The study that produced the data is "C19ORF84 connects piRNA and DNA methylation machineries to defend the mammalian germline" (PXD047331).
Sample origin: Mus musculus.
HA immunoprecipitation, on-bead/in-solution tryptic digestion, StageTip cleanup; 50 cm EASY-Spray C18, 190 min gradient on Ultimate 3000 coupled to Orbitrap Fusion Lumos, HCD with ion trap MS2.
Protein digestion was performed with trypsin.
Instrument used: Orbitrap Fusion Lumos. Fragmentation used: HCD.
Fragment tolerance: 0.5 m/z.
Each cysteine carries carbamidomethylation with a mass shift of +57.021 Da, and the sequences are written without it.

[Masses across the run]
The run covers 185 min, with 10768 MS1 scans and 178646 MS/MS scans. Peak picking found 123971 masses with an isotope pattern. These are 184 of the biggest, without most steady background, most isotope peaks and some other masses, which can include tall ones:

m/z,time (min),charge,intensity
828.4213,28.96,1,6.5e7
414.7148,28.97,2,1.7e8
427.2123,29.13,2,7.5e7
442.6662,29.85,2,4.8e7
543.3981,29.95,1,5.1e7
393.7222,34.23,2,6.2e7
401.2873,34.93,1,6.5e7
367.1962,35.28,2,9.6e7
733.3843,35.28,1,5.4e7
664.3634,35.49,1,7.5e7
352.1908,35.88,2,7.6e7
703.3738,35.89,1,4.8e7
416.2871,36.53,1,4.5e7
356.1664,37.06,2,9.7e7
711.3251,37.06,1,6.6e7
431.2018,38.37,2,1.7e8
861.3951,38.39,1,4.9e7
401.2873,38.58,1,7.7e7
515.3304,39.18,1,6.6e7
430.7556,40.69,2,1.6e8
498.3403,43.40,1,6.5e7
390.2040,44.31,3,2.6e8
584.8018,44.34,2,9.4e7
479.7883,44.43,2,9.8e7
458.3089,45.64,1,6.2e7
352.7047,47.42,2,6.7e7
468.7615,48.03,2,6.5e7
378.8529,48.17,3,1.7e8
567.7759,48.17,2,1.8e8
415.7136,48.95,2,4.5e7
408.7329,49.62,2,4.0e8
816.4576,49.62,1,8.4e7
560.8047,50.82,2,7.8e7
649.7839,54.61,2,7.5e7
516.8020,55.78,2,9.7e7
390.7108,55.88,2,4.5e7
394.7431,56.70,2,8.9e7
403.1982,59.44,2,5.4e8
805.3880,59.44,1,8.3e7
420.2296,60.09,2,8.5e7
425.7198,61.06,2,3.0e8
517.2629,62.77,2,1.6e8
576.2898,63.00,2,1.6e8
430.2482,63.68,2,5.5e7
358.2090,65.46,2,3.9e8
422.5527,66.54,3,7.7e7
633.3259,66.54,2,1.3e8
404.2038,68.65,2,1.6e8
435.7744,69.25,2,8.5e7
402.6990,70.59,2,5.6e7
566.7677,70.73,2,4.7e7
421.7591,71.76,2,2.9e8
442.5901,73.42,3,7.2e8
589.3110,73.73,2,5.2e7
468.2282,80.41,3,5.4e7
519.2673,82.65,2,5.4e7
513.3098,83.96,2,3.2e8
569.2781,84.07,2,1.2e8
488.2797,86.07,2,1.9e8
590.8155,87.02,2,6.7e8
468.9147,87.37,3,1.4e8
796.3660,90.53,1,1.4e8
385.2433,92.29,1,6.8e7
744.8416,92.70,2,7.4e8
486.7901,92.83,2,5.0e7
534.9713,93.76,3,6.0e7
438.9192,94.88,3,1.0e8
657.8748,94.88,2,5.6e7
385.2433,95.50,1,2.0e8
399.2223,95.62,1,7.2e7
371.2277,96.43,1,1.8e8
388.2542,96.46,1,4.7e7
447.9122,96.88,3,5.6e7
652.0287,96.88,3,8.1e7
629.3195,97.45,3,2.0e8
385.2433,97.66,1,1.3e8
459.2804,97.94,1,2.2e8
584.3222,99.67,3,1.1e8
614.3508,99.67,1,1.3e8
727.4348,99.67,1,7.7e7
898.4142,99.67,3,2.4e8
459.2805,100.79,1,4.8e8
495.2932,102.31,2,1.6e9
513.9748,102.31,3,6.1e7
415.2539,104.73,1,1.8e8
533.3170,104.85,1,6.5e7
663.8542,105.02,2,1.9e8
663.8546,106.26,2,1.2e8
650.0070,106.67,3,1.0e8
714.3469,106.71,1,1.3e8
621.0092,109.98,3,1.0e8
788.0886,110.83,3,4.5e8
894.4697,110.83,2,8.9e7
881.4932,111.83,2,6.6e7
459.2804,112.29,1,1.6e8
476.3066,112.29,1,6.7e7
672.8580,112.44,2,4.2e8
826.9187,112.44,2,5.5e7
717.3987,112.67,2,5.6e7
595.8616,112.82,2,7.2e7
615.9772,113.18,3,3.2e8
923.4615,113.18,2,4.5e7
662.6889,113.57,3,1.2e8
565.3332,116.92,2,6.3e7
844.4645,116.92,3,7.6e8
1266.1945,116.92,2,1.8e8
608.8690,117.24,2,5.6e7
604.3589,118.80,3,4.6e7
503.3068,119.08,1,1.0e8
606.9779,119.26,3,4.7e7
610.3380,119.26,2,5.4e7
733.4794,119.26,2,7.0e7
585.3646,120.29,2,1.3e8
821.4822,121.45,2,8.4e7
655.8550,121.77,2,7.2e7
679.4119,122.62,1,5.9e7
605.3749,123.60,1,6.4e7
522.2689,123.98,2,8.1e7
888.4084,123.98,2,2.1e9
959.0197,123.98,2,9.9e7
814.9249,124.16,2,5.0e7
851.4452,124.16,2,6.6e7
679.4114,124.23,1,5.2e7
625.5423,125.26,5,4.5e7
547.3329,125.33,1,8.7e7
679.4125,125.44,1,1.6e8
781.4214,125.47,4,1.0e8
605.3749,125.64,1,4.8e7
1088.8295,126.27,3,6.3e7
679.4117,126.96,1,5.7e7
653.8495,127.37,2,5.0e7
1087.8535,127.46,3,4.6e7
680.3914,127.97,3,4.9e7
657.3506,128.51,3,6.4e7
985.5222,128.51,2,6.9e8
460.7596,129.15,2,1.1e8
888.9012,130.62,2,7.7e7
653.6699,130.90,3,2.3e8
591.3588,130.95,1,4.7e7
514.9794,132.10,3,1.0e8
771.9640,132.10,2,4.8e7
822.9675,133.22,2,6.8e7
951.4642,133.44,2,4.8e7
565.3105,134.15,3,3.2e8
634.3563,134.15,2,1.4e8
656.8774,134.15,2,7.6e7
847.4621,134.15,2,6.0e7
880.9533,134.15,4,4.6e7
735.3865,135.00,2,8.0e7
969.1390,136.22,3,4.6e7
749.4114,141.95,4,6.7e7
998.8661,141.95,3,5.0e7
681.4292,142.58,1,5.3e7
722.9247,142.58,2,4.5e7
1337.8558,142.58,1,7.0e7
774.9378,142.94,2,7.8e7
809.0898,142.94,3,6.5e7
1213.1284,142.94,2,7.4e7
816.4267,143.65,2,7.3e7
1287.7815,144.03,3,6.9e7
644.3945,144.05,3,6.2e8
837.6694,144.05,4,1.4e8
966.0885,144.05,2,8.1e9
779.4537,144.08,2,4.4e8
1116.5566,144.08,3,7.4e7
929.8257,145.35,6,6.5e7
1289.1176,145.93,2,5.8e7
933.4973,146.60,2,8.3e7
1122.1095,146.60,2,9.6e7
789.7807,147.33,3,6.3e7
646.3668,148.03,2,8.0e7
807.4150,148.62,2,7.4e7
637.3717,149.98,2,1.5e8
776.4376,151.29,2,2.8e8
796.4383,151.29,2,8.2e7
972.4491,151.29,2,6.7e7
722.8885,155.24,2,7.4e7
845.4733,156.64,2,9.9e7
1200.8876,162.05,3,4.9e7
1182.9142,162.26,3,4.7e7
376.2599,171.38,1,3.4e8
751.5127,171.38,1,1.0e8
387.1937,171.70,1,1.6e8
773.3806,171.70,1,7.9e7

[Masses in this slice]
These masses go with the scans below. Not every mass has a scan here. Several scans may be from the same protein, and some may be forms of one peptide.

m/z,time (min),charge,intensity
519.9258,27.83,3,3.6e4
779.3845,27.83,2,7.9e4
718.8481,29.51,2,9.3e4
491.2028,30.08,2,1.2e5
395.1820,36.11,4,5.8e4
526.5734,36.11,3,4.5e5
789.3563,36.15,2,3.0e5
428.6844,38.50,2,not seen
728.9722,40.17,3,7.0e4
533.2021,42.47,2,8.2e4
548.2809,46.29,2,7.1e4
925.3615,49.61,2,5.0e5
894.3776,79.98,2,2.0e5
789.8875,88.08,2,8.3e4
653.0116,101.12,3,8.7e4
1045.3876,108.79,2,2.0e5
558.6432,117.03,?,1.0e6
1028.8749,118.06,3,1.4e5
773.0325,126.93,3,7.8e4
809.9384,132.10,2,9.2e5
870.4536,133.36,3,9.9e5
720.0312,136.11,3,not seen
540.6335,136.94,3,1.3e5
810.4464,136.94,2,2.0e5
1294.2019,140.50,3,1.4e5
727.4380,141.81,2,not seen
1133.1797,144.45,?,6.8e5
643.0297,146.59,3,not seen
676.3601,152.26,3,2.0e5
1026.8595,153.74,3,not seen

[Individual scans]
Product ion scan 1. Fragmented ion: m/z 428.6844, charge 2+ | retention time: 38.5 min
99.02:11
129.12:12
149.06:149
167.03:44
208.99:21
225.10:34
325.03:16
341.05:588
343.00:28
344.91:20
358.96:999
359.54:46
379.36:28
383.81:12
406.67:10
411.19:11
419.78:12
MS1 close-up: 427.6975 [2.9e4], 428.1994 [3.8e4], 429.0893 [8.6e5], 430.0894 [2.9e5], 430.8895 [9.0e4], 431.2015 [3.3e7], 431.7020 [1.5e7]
Possible peptides:
#1 TAEGCYR [45%]
#2 something unlisted [55%]
Source protein: Non-lysosomal glucosylceramidase (Gba2, Q69ZF3), if the peptide is right
Fragment ions: 341.05 [b4-H2O], 358.96 [b4]

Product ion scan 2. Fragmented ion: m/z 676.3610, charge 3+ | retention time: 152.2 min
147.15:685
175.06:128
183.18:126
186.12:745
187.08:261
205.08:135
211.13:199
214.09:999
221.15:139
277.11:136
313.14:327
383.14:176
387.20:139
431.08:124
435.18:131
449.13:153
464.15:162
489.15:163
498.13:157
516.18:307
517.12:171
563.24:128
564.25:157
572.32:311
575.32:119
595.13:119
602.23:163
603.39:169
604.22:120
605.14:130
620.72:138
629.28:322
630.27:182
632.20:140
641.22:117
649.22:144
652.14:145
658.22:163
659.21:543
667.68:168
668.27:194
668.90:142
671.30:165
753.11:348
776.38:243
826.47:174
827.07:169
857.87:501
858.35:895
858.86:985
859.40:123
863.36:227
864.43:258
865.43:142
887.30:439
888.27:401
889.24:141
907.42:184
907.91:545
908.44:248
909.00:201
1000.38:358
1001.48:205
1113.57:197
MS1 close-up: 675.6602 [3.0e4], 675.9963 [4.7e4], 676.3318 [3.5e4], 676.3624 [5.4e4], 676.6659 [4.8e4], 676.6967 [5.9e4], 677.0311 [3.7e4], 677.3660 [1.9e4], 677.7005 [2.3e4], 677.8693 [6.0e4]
Possible peptides:
#1 NVVPLYDLLLEM[Oxidation]LDAHR [99%]
Source protein: Estrogen receptor (Esr1, P19785)
Fragment ions: 175.06 [y1], 186.12 [a2], 214.09 [b2], 313.14 [b3], 383.14 [y3], 498.13 [y4], 572.32 [y14+++], 668.27 [b6-H2O], 671.30 [y11++], 753.11 [y12++], 857.87 [y14++], 858.86 [b15++], 887.30 [y7], 907.91 [y15++], 1000.38 [y8], 1001.48 [y8 isotope], 1113.57 [y9]

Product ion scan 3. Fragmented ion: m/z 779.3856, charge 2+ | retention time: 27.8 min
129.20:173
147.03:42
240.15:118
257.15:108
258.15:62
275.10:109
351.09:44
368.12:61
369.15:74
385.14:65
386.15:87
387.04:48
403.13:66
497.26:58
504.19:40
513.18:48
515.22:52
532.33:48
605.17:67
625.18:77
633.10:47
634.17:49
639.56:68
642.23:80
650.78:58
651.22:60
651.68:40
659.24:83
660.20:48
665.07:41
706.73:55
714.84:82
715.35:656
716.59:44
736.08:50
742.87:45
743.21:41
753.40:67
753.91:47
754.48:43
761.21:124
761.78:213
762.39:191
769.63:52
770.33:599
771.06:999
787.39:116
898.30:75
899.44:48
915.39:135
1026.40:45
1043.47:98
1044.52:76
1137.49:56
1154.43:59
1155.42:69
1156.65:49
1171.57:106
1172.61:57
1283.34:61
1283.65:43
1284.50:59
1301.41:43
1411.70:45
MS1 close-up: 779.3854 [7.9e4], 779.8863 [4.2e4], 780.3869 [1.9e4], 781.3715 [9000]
Possible peptides:
#1 EKEQQQQQQQQK [99%]
Source protein: ATP-binding cassette sub-family F member 1 (Abcf1, Q6P542)
Fragment ions: 147.03 [y1], 240.15 [b2-H2O], 257.15 [y2-H2O], 275.10 [y2], 369.15 [b3-H2O], 385.14 [y3-H2O], 386.15 [y3-NH3 or b6++], 403.13 [y3], 497.26 [b4-H2O], 513.18 [y4-H2O], 515.22 [b4], 625.18 [b5-H2O], 642.23 [y5-NH3 or b10++], 650.78 [y10++], 659.24 [y5], 715.35 [y11++], 753.40 [b6-H2O], 770.33 [parent-H2O++], 787.39 [y6], 898.30 [y7-NH3], 915.39 [y7], 1026.40 [y8-NH3], 1043.47 [y8], 1044.52 [y8 isotope], 1137.49 [b9-H2O], 1154.43 [y9-NH3], 1155.42 [b9], 1171.57 [y9], 1172.61 [y9 isotope]

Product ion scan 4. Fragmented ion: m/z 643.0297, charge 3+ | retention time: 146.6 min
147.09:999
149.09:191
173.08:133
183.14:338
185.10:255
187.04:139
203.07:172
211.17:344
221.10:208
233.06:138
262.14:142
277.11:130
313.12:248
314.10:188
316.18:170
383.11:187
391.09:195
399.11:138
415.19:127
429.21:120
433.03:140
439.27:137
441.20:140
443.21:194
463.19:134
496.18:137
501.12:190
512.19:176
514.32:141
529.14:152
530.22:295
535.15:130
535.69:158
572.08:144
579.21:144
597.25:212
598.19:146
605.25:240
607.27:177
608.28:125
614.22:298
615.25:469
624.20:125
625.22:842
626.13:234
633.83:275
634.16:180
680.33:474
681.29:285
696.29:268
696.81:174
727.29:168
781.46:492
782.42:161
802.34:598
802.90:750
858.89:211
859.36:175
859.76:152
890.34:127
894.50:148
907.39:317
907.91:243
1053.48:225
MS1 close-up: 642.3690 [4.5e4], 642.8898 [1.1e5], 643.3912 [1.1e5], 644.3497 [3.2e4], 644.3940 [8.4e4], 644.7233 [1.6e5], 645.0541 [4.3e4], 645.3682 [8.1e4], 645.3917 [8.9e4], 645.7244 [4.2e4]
Possible peptides:
#1 LPLPDPLKYYLLYYR [99%]
Source protein: Protein-L-isoaspartate O-methyltransferase domain-containing protein 2 (Pcmtd2, Q8BHD8)
Fragment ions: 183.14 [a2], 211.17 [b2], 501.12 [y3], 597.25 [y4-NH3], 614.22 [y4], 615.25 [b6-H2O], 696.29 [y10++], 727.29 [y5], 802.90 [y12++], 858.89 [y13++], 890.34 [y6], 907.39 [y14++], 1053.48 [y7]

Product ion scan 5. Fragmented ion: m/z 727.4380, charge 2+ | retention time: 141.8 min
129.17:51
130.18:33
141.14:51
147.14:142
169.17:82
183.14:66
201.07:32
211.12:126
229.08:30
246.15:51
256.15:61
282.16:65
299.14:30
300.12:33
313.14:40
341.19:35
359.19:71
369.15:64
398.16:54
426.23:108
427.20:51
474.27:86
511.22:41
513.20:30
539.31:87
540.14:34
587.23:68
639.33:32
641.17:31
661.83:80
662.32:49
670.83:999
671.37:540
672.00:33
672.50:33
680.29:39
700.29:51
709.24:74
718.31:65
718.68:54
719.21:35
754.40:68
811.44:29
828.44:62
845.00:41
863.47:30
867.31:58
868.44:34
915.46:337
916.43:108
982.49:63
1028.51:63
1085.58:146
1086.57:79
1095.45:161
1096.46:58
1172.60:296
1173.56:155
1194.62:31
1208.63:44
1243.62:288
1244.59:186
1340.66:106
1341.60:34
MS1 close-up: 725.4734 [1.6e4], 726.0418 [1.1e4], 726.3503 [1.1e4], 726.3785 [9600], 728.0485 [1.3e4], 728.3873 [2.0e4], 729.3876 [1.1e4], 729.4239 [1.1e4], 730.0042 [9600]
Possible peptides:
#1 IPASGISQILDLVK [99%]
Source protein: DNA primase large subunit (Prim2, P33610)
Fragment ions: 129.17 [y1-H2O], 147.14 [y1], 183.14 [a2], 211.12 [b2], 229.08 [y2-NH3], 246.15 [y2], 282.16 [b3], 359.19 [y3], 369.15 [b4], 398.16 [a5], 426.23 [b5], 474.27 [y4], 511.22 [a6], 539.31 [b6], 540.14 [b6 isotope], 587.23 [y5], 670.83 [y13++], 700.29 [y6], 718.31 [parent-H2O++], 754.40 [b8], 811.44 [y7-NH3], 828.44 [y7], 867.31 [b9], 868.44 [b9 isotope], 915.46 [y8], 916.43 [y8 isotope], 1028.51 [y9], 1085.58 [y10], 1086.57 [y10 isotope], 1095.45 [b11], 1096.46 [b11 isotope], 1172.60 [y11], 1173.56 [y11 isotope], 1208.63 [b12], 1243.62 [y12], 1244.59 [y12 isotope], 1340.66 [y13], 1341.60 [y13 isotope]

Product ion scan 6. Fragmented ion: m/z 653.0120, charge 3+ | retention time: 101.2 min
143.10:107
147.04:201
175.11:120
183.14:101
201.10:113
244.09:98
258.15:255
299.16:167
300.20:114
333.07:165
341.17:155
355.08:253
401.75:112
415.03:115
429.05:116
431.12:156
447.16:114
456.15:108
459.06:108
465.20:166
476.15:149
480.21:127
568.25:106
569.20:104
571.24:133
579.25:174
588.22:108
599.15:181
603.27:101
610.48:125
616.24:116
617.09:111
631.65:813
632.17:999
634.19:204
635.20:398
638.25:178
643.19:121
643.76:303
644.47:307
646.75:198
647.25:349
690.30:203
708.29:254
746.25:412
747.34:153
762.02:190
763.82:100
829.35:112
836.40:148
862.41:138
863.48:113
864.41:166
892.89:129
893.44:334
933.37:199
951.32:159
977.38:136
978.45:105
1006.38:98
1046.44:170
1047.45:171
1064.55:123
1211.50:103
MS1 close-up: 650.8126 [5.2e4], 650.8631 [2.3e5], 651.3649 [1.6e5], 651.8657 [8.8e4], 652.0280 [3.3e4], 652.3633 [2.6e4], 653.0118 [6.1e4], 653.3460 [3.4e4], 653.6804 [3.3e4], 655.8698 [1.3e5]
Possible peptides:
#1 RM[Oxidation]ETIVFLDKEVFASR [99%]
Source protein: Protein-L-isoaspartate O-methyltransferase domain-containing protein 2 (Pcmtd2, Q8BHD8)
Fragment ions: 175.11 [y1], 244.09 [y2-H2O], 333.07 [y3], 447.16 [b7++], 476.15 [y8++], 480.21 [y4], 579.25 [y5], 616.24 [b10-H2O++], 690.30 [y6-H2O or b11++], 708.29 [y6], 746.25 [b6], 747.34 [b6 isotope], 836.40 [y7], 893.44 [b7], 951.32 [y8], 1006.38 [b8], 1047.45 [y9-NH3], 1064.55 [y9], 1211.50 [y10]

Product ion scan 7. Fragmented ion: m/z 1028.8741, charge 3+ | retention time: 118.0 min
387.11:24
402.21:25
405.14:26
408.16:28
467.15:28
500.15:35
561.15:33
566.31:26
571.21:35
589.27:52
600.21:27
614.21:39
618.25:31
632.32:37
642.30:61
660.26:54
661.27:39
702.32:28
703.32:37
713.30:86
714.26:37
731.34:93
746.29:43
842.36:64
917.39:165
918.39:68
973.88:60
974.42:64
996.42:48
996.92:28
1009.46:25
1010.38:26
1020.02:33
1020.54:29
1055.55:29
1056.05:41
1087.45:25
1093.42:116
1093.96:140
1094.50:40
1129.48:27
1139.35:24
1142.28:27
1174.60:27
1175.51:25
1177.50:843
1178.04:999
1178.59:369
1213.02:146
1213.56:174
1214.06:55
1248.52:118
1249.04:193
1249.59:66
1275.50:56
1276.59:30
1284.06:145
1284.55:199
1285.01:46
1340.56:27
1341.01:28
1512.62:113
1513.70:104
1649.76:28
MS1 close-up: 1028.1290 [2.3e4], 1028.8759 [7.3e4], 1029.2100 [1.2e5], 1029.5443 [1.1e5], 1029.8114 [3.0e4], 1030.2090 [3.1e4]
Possible peptides:
#1 GVFTLAAAPAPAAPSLHPATTPGLEPSSAAASR [98%]
Source protein: Zinc finger protein ZXDC (Zxdc, Q8C8V1)
Fragment ions: 405.14 [b4], 500.15 [b5-H2O], 571.21 [b6-H2O], 589.27 [b6], 642.30 [b7-H2O], 660.26 [b7], 713.30 [b8-H2O], 714.26 [b8-H2O isotope], 731.34 [b8], 746.29 [y8], 973.88 [y20++], 996.42 [b11], 1009.46 [y21++], 1020.54 [b22++], 1093.96 [y23++], 1178.04 [y25++], 1213.56 [y26++], 1249.04 [y27++], 1284.55 [y28++], 1340.56 [y29++], 1512.62 [y16], 1513.70 [y16 isotope], 1649.76 [y17]

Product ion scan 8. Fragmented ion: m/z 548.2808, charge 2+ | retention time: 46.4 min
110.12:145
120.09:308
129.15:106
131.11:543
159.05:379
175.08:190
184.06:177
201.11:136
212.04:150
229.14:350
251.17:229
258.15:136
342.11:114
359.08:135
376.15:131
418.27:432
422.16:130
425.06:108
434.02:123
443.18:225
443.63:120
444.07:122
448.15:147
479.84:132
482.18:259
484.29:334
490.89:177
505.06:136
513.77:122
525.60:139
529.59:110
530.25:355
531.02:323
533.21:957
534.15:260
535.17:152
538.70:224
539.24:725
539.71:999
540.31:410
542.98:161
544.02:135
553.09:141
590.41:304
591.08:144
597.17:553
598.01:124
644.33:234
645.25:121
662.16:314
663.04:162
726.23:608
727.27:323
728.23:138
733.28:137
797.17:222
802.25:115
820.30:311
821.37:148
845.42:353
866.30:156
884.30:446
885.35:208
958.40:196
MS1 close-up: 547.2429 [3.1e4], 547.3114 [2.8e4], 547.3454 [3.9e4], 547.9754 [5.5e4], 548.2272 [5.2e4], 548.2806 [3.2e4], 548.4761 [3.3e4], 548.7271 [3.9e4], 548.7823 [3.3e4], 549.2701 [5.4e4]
Possible peptides: none found

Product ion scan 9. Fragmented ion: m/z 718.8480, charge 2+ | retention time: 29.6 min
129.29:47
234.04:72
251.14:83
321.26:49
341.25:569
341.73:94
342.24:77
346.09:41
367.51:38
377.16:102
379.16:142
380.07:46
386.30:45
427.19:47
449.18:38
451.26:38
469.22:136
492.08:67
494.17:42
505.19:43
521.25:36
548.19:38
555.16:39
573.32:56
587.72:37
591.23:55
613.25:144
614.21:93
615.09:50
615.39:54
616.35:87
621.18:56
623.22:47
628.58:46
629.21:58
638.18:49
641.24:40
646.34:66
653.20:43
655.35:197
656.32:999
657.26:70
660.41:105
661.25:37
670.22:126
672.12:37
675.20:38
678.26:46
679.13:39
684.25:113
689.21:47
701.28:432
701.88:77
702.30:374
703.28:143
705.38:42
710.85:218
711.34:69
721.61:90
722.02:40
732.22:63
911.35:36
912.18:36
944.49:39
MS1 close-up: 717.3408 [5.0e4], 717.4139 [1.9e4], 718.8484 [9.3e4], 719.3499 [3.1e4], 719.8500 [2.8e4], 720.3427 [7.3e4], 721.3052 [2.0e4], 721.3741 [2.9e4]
Possible peptides: none found

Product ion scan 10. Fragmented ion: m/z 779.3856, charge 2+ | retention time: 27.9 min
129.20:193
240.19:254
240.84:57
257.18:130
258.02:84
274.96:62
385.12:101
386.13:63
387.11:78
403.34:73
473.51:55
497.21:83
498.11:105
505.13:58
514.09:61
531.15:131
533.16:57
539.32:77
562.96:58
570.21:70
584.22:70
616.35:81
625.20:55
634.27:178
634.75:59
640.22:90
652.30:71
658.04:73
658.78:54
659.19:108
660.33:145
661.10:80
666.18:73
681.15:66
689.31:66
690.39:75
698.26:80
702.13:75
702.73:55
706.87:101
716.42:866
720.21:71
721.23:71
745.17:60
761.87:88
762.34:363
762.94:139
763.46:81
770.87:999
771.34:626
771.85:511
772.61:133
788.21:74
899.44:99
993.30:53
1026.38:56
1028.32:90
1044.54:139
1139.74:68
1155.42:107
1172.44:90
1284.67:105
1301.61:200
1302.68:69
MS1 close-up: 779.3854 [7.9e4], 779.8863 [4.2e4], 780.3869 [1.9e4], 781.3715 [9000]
Same precursor as scan 3 and at about the same time. The peaks in common include scan 3's b9, y2, y3 and y5.
Possible peptides:
#1 EKEQQQQQQQQK [98%]
Source protein: ATP-binding cassette sub-family F member 1 (Abcf1, Q6P542)
Fragment ions: 240.19 [b2-H2O], 240.84 [b2-NH3], 274.96 [y2], 385.12 [y3-H2O], 387.11 [b3], 403.34 [y3], 497.21 [b4-H2O], 498.11 [b4-NH3], 531.15 [y4], 625.20 [b5-H2O], 659.19 [y5], 771.34 [b6], 899.44 [b7], 1026.38 [y8-NH3], 1155.42 [b9]

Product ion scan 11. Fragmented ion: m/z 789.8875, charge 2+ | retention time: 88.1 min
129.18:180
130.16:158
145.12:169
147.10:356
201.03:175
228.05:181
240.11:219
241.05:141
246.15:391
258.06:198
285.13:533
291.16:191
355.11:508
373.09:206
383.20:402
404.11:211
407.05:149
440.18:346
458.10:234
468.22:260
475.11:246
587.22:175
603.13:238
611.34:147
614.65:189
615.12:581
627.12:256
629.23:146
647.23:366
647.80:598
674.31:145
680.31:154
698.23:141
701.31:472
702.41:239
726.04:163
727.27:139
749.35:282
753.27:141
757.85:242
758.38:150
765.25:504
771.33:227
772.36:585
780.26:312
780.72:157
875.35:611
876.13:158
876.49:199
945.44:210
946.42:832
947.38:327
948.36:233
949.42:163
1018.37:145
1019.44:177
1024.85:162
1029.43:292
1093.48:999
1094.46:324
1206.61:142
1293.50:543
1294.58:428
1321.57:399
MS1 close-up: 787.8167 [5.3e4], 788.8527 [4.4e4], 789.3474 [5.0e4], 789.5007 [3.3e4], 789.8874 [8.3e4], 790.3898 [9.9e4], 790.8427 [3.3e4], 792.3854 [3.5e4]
Possible peptides:
#1 EQDIM[Oxidation]ASSPSLSGIK [99%]
Source protein: DNA primase large subunit (Prim2, P33610)
Fragment ions: 147.10 [y1], 240.11 [b2-H2O], 258.06 [b2], 355.11 [b3-H2O], 373.09 [b3], 404.11 [y4], 458.10 [a4], 468.22 [b4-H2O], 587.22 [y6-NH3], 615.12 [b5-H2O], 701.31 [y7], 702.41 [y7 isotope], 771.33 [y8-NH3], 780.72 [parent-H2O++], 875.35 [y9], 946.42 [y10], 947.38 [y10 isotope], 1093.48 [y11], 1094.46 [y11 isotope], 1206.61 [y12], 1321.57 [y13]

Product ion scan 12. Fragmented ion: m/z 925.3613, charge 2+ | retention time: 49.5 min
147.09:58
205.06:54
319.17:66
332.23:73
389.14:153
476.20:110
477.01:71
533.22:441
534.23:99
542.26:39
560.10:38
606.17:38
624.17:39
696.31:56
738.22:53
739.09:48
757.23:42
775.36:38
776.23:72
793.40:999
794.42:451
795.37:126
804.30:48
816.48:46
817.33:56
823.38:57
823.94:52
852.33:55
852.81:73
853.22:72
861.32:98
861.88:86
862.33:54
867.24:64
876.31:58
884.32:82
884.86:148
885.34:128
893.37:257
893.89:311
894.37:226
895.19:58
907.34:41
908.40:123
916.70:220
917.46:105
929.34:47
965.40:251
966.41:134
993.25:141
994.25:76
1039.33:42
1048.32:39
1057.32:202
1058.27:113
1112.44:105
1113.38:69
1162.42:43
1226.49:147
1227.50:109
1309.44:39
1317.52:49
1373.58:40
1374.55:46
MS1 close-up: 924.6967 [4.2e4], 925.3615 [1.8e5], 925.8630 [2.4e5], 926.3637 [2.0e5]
Possible peptides:
#1 MGGGGTM[Dioxidation]NM[Oxidation]GDPYGSGGQK [50%]
#2 M[Oxidation]GGGGTM[Dioxidation]NMGDPYGSGGQK [30%]
#3 M[Oxidation]GGGGTMNM[Dioxidation]GDPYGSGGQK [10%]
Too few site-determining ions to place the modification firmly.
Source protein: Splicing factor, proline- and glutamine-rich (Sfpq, Q8VIJ6)
Fragment ions (top candidate): 147.09 [y1], 332.23 [y3], 389.14 [y4], 476.20 [y5], 533.22 [y6], 534.23 [y6 isotope], 606.17 [b7-H2O], 624.17 [b7], 696.31 [y7], 738.22 [b8], 775.36 [y8-H2O], 793.40 [y8], 794.42 [y8 isotope], 867.24 [b9-H2O], 885.34 [b9], 908.40 [y9], 965.40 [y10], 966.41 [y10 isotope], 1039.33 [b11-H2O], 1057.32 [b11], 1058.27 [b11 isotope], 1112.44 [y11], 1113.38 [y11 isotope], 1226.49 [y12], 1227.50 [y12 isotope], 1317.52 [b13], 1374.55 [b14]

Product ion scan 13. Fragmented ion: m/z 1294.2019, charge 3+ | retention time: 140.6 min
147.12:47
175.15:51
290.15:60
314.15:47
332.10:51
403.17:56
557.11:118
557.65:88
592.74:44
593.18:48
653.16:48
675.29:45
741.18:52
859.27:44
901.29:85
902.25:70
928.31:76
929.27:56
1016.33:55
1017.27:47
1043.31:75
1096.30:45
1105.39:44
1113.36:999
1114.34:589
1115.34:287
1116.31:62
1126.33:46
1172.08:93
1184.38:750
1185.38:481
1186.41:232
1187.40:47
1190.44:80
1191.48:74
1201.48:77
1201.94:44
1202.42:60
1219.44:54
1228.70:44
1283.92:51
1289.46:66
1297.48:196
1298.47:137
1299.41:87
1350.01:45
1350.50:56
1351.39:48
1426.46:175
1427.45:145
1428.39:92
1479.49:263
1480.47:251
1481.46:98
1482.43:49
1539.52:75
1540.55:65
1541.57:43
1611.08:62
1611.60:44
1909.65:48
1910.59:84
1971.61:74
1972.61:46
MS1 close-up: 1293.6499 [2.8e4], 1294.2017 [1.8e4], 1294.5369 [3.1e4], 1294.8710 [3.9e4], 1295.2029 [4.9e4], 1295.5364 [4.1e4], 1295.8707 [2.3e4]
Possible peptides:
#1 TSDSFDKFDFCEPSFVTGNCLEIAPDCCQYDR [99%]
Source protein: Protein-L-isoaspartate O-methyltransferase domain-containing protein 2 (Pcmtd2, Q8BHD8)
Fragment ions: 175.15 [y1], 290.15 [y2], 557.11 [y8++], 592.74 [y9++], 653.16 [b6], 741.18 [y5], 901.29 [y6], 928.31 [b8], 929.27 [b8 isotope], 1016.33 [y7], 1043.31 [b9], 1096.30 [y8-NH3], 1113.36 [y8], 1114.34 [y8 isotope], 1184.38 [y9], 1185.38 [y9 isotope], 1190.44 [b10], 1191.48 [b10 isotope], 1201.48 [y20++], 1297.48 [y10], 1298.47 [y10 isotope], 1350.50 [b11], 1351.39 [b11 isotope], 1426.46 [y11], 1427.45 [y11 isotope], 1479.49 [b12], 1480.47 [b12 isotope], 1539.52 [y12], 1540.55 [y12 isotope], 1909.65 [b16], 1971.61 [y16], 1972.61 [y16 isotope]

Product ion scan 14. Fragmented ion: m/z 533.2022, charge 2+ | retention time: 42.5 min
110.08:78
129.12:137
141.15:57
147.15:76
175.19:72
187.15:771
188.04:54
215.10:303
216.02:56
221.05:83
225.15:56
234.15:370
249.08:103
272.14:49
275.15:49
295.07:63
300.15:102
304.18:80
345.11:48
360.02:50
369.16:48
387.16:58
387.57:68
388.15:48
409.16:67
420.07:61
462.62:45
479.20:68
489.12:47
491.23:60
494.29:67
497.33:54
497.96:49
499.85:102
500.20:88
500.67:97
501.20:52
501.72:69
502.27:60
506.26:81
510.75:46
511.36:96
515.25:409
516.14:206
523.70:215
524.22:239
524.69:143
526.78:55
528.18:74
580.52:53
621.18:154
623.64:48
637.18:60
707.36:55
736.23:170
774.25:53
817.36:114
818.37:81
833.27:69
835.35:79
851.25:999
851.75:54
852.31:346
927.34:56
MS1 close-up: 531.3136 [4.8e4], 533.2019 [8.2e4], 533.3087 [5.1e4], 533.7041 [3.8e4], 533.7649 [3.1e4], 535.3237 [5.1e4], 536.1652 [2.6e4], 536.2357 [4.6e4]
Possible peptides:
#1 DVDDDSDER [99%]
Source protein: ATP-binding cassette sub-family F member 1 (Abcf1, Q6P542)
Fragment ions: 175.19 [y1], 187.15 [a2], 215.10 [b2], 304.18 [y2], 489.12 [y4-NH3], 506.26 [y4], 524.22 [parent-H2O++], 621.18 [y5], 736.23 [y6], 833.27 [y7-H2O], 851.25 [y7]

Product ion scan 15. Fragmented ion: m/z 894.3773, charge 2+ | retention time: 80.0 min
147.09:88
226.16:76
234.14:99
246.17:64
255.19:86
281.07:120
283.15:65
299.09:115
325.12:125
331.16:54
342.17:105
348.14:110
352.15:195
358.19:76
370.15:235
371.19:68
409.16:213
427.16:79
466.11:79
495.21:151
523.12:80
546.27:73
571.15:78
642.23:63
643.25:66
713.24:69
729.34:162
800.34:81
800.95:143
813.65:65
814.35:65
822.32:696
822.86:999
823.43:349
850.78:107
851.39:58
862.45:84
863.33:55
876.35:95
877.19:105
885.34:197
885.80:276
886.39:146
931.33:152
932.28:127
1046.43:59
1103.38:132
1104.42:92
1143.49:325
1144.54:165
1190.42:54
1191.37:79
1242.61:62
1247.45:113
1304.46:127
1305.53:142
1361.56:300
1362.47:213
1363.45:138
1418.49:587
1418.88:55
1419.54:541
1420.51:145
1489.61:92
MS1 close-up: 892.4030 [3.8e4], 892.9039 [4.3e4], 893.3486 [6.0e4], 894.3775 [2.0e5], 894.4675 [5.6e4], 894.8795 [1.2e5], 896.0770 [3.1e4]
Possible peptides:
#1 SGPGAGGGGSGDSDSFFNSK [99%]
Source protein: Ephrin-B1 (Efnb1, P52795)
Fragment ions: 147.09 [y1], 234.14 [y2], 281.07 [b4-H2O], 299.09 [b4], 331.16 [y3-NH3], 342.17 [a5], 348.14 [y3], 352.15 [b5-H2O], 370.15 [b5], 371.19 [b5 isotope], 409.16 [b6-H2O], 427.16 [b6], 466.11 [b7-H2O], 495.21 [y4], 523.12 [b8-H2O], 642.23 [y5], 729.34 [y6], 822.32 [y18++], 850.78 [y19++], 885.34 [parent-H2O++], 931.33 [y8], 1046.43 [y9], 1103.38 [y10], 1104.42 [y10 isotope], 1190.42 [y11], 1247.45 [y12], 1304.46 [y13], 1361.56 [y14], 1362.47 [y14 isotope], 1418.49 [y15], 1489.61 [y16]

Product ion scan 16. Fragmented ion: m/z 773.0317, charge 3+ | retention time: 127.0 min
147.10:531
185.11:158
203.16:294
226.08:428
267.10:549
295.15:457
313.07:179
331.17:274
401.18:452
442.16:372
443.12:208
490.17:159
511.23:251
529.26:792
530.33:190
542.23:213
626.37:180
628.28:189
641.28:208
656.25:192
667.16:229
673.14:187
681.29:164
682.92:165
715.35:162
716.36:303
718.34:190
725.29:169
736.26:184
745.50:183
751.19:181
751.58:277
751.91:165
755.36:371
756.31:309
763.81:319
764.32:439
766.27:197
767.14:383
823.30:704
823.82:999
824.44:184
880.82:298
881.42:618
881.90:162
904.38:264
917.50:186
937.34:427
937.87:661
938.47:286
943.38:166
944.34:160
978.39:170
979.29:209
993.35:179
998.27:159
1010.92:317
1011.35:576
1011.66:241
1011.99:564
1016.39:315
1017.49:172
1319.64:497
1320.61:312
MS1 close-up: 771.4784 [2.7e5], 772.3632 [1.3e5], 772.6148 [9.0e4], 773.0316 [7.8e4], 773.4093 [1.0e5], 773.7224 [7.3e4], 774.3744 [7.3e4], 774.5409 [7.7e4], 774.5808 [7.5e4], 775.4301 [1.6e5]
Possible peptides:
#1 M[Oxidation]FFLDPTDLDVERDEETVK at M+2 [75%]
#2 something unlisted [25%]
Source protein: Serine/threonine-protein kinase D3 (Prkd3, Q8K1Y2), if the peptide is right
Fragment ions: 147.10 [y1], 267.10 [a2], 295.15 [b2], 442.16 [b3], 656.25 [b11++], 667.16 [y11++], 715.35 [y12-H2O++], 823.82 [y14++], 880.82 [y15++], 937.87 [y16++], 1011.35 [y17++]

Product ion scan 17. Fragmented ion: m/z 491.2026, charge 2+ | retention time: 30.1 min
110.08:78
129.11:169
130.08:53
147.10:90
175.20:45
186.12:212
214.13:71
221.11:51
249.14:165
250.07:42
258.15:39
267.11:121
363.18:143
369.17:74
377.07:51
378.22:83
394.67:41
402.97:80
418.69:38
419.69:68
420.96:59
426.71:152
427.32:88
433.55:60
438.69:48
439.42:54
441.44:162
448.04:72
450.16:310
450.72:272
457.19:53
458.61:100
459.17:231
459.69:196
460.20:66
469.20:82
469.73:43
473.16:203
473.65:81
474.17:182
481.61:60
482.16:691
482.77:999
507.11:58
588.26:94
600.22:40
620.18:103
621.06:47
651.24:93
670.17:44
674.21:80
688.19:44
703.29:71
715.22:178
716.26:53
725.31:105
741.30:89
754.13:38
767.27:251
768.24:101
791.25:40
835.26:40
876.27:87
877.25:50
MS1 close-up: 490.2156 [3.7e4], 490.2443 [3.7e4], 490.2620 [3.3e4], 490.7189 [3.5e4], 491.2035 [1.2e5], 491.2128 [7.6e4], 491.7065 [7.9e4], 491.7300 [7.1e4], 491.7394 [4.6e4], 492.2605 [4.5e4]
Possible peptides:
#1 EHEEYM[Oxidation]K [99%]
Source protein: Protein-L-isoaspartate O-methyltransferase domain-containing protein 2 (Pcmtd2, Q8BHD8)
Fragment ions: 110.08 [imm. H], 129.11 [y1-H2O], 147.10 [y1], 249.14 [b2-H2O], 267.11 [b2], 378.22 [b3-H2O], 426.71 [y6++], 457.19 [y3], 482.16 [parent-H2O++], 507.11 [b4-H2O], 670.17 [b5-H2O], 688.19 [b5], 715.22 [y5], 716.26 [y5 isotope]

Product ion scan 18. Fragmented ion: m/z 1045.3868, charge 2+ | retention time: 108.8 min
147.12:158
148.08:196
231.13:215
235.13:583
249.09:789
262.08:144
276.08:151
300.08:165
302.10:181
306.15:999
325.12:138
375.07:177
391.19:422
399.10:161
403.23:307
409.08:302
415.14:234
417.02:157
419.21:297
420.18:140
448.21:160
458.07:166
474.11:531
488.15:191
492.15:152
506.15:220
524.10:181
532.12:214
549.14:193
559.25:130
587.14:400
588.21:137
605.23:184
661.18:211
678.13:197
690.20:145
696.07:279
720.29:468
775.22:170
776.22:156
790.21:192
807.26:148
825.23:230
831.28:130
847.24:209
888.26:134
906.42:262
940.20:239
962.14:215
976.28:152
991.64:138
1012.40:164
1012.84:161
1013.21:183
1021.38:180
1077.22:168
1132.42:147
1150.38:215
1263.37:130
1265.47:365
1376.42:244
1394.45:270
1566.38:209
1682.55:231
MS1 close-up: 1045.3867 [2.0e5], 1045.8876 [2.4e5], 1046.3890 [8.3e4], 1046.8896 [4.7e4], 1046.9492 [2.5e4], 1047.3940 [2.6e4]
Possible peptides:
#1 YAALSVDGEDEDEGDDCTE [99%]
Source protein: Eukaryotic translation initiation factor 4B (Eif4b, Q8BGD9)
Fragment ions: 148.08 [y1], 231.13 [y2-H2O], 235.13 [b2], 249.09 [y2], 306.15 [b3], 391.19 [a4], 409.08 [y3], 419.21 [b4], 488.15 [b5-H2O], 506.15 [b5 or y4-H2O], 524.10 [y4], 587.14 [b6-H2O], 588.21 [b6-H2O isotope], 605.23 [b6], 678.13 [y6-H2O], 696.07 [y6], 720.29 [b7], 807.26 [y7-H2O], 825.23 [y7], 906.42 [b9], 940.20 [y8], 1021.38 [b10], 1132.42 [b11-H2O], 1150.38 [b11], 1265.47 [b12], 1376.42 [b13-H2O], 1394.45 [b13]

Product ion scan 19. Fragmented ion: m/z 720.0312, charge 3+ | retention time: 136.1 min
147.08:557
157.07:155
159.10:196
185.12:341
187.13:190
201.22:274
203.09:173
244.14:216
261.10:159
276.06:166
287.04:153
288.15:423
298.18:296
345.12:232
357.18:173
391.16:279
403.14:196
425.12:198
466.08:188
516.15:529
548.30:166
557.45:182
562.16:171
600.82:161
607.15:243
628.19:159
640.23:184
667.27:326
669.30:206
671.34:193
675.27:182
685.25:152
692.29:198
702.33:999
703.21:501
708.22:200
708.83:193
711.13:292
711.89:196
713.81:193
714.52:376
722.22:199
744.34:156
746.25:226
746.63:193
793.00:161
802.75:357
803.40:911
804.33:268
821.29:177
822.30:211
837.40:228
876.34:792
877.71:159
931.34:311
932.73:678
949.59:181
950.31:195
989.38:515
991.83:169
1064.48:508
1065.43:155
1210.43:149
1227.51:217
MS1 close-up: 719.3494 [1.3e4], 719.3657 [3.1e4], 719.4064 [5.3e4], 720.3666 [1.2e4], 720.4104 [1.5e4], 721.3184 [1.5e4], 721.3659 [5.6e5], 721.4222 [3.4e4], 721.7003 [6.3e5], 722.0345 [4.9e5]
Possible peptides:
#1 SLSHPWLQDYQTWLDLR [99%]
Source protein: Serine/threonine-protein kinase D3 (Prkd3, Q8K1Y2)
Fragment ions: 157.07 [y1-H2O], 159.10 [imm. W], 201.22 [b2], 288.15 [y2 or b3], 403.14 [y3], 425.12 [b4], 516.15 [y4], 669.30 [y10++ or b11-H2O++], 702.33 [y5], 703.21 [y5 isotope], 708.22 [b6], 803.40 [y6], 804.33 [y6 isotope], 821.29 [b7], 822.30 [b13++], 931.34 [y7], 949.59 [b8], 1064.48 [b9], 1065.43 [b9 isotope], 1227.51 [b10]

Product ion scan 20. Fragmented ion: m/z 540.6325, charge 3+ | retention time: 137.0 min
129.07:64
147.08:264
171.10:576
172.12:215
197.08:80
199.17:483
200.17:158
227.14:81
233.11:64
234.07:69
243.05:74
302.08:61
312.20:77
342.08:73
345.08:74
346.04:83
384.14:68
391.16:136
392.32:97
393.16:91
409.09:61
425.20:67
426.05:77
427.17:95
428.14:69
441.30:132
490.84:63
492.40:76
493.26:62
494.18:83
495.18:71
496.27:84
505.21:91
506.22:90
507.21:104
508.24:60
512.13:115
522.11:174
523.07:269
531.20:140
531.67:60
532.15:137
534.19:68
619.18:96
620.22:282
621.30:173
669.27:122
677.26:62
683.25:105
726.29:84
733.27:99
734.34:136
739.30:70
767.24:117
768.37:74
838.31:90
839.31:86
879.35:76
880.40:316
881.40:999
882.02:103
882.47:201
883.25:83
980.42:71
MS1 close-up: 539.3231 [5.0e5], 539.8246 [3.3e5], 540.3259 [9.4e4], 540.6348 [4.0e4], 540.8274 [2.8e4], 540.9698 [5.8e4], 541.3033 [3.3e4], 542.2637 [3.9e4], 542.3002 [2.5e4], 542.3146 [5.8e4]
Possible peptides:
#1 VVLLEDLAFQM[Oxidation]GLR [99%]
Source protein: DDRGK domain-containing protein 1 (Ddrgk1, Q80WW9)
Fragment ions: 171.10 [a2], 199.17 [b2], 312.20 [b3], 345.08 [y3], 384.14 [y6++], 425.20 [b4], 427.17 [b8++], 620.22 [y5], 669.27 [b6], 767.24 [y6], 768.37 [y6 isotope], 838.31 [y7]

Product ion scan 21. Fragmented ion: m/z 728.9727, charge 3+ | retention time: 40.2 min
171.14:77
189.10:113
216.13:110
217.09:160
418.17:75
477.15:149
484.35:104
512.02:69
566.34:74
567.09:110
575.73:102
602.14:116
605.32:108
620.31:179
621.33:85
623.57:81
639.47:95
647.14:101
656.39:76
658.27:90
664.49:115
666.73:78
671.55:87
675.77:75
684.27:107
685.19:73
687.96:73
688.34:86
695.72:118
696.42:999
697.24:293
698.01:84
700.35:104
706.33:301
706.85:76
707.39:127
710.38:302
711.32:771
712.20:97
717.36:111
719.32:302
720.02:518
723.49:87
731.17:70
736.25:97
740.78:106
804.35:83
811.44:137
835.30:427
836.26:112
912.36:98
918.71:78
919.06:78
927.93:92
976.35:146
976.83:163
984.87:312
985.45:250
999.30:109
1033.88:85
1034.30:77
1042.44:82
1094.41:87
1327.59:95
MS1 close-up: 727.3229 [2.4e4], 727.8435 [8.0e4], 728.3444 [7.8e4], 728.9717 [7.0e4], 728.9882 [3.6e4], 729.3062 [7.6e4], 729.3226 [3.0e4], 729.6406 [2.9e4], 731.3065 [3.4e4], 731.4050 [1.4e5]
Possible peptides:
#1 TDDSQEKTDDSQETQDSQK [99%]
Source protein: DNA replication licensing factor MCM3 (Mcm3, P25206)
Fragment ions: 189.10 [a2], 217.09 [b2], 418.17 [y7++], 477.15 [y4], 605.32 [y5], 658.27 [b6-H2O], 666.73 [b12-H2O++], 675.77 [b12++], 688.34 [y6-H2O], 706.33 [y6], 731.17 [b13-H2O++], 740.78 [b13++], 804.35 [b7], 835.30 [y7], 836.26 [y7 isotope], 912.36 [b16++], 984.87 [y17++], 1042.44 [y18++]

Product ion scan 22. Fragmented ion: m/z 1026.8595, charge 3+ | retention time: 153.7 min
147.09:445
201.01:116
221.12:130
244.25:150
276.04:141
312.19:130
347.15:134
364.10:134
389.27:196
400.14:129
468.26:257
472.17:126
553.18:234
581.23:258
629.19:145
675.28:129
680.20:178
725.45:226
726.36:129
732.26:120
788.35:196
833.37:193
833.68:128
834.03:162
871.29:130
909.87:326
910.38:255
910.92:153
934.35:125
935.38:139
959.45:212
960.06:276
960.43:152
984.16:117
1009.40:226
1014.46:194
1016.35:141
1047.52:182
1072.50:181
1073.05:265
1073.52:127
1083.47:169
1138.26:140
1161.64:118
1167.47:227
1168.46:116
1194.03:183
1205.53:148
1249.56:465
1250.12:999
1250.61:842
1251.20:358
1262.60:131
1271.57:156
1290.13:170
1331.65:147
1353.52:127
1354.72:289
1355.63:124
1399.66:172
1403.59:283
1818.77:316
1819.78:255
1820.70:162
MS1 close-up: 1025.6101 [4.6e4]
Possible peptides:
#1 LCGSYPQELIVPAWITDKELESVAGFR [90%]
Source protein: Phosphatidylinositol-3,5-bisphosphate 3-phosphatase MTMR3 (Mtmr3, Q8K296)
Fragment ions: 400.14 [b4-H2O], 553.18 [a5], 581.23 [b5], 788.35 [b7-H2O], 833.68 [y22+++], 909.87 [y16++], 935.38 [b8], 959.45 [y17++], 1016.35 [y18++], 1073.05 [y19++], 1161.64 [b10], 1250.12 [y22++], 1250.61 [y11], 1331.65 [y23++], 1403.59 [y25++], 1818.77 [y16], 1819.78 [y16 isotope]

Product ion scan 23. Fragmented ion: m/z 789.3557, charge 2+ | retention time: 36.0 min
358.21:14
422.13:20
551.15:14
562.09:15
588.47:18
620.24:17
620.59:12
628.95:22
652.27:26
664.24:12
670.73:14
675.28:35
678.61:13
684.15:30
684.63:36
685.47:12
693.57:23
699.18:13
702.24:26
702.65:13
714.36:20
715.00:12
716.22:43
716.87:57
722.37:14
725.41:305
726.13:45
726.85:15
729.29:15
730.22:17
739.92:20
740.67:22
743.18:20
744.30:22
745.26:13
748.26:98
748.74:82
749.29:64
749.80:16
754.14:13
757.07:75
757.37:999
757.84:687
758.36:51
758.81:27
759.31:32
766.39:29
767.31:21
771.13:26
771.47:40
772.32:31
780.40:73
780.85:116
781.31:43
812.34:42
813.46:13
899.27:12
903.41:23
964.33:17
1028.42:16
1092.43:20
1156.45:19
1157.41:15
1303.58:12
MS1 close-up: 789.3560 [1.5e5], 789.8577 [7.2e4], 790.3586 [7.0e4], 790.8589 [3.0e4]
Possible peptides:
#1 RM[Oxidation]EELHSQEM[Oxidation]QK [90%]
Source protein: Splicing factor, proline- and glutamine-rich (Sfpq, Q8VIJ6)
Fragment ions: 422.13 [y3], 675.28 [b5], 748.26 [y6-H2O], 766.39 [y6], 780.40 [parent-H2O++], 812.34 [b6], 813.46 [b6 isotope], 903.41 [y7]

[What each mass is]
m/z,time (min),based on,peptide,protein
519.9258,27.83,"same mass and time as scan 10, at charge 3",EKEQQQQQQQQK,Abcf1
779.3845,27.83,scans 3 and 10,EKEQQQQQQQQK,Abcf1
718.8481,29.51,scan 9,unknown,-
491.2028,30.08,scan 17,EHEEYM[Oxidation]K,Pcmtd2
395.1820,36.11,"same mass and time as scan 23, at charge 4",RM[Oxidation]EELHSQEM[Oxidation]QK,Sfpq
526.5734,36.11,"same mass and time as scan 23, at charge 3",RM[Oxidation]EELHSQEM[Oxidation]QK,Sfpq
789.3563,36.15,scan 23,RM[Oxidation]EELHSQEM[Oxidation]QK,Sfpq
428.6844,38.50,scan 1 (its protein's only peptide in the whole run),TAEGCYR (only a guess),"Gba2, if the peptide is right (rests on one peptide)"
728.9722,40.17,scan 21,TDDSQEKTDDSQETQDSQK,Mcm3
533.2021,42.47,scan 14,DVDDDSDER,Abcf1
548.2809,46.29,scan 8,unknown,-
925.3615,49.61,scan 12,MGGGGTM[Dioxidation]NM[Oxidation]GDPYGSGGQK (site uncertain),Sfpq
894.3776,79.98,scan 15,SGPGAGGGGSGDSDSFFNSK,Efnb1
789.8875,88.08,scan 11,EQDIM[Oxidation]ASSPSLSGIK,Prim2
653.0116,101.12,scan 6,RM[Oxidation]ETIVFLDKEVFASR,Pcmtd2
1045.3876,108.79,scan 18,YAALSVDGEDEDEGDDCTE,Eif4b
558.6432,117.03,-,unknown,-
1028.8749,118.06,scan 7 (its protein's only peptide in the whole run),GVFTLAAAPAPAAPSLHPATTPGLEPSSAAASR,Zxdc (rests on one peptide)
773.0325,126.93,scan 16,M[Oxidation]FFLDPTDLDVERDEETVK at M+2 (uncertain),"Prkd3, if the peptide is right"
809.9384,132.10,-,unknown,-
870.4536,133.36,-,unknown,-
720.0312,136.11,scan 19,SLSHPWLQDYQTWLDLR,Prkd3
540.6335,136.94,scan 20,VVLLEDLAFQM[Oxidation]GLR,Ddrgk1
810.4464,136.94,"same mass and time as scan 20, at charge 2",VVLLEDLAFQM[Oxidation]GLR,Ddrgk1
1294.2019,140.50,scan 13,TSDSFDKFDFCEPSFVTGNCLEIAPDCCQYDR,Pcmtd2
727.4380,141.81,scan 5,IPASGISQILDLVK,Prim2
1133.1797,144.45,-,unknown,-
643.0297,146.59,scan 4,LPLPDPLKYYLLYYR,Pcmtd2
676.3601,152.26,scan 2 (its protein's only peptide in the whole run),NVVPLYDLLLEM[Oxidation]LDAHR,Esr1 (rests on one peptide)
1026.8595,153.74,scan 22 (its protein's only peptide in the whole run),LCGSYPQELIVPAWITDKELESVAGFR,Mtmr3 (rests on one peptide)

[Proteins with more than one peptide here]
- Scans 3, 10 and 14: 2 peptides of ATP-binding cassette sub-family F member 1 (Abcf1, Q6P542). These scans cover residues 61-72 and 85-93 of its 837 residues.
- Scans 4, 6, 13 and 17: 4 peptides of Protein-L-isoaspartate O-methyltransferase domain-containing protein 2 (Pcmtd2, Q8BHD8). These scans cover residues 131-162, 172-178, 284-299 and 343-357 of its 359 residues.
- Scans 5 and 11: 2 peptides of DNA primase large subunit (Prim2, P33610). These scans cover residues 163-177 and 403-416 of its 505 residues.
- Scans 12 and 23: 2 peptides of Splicing factor, proline- and glutamine-rich (Sfpq, Q8VIJ6). These scans cover residues 540-551 and 604-622 of its 699 residues.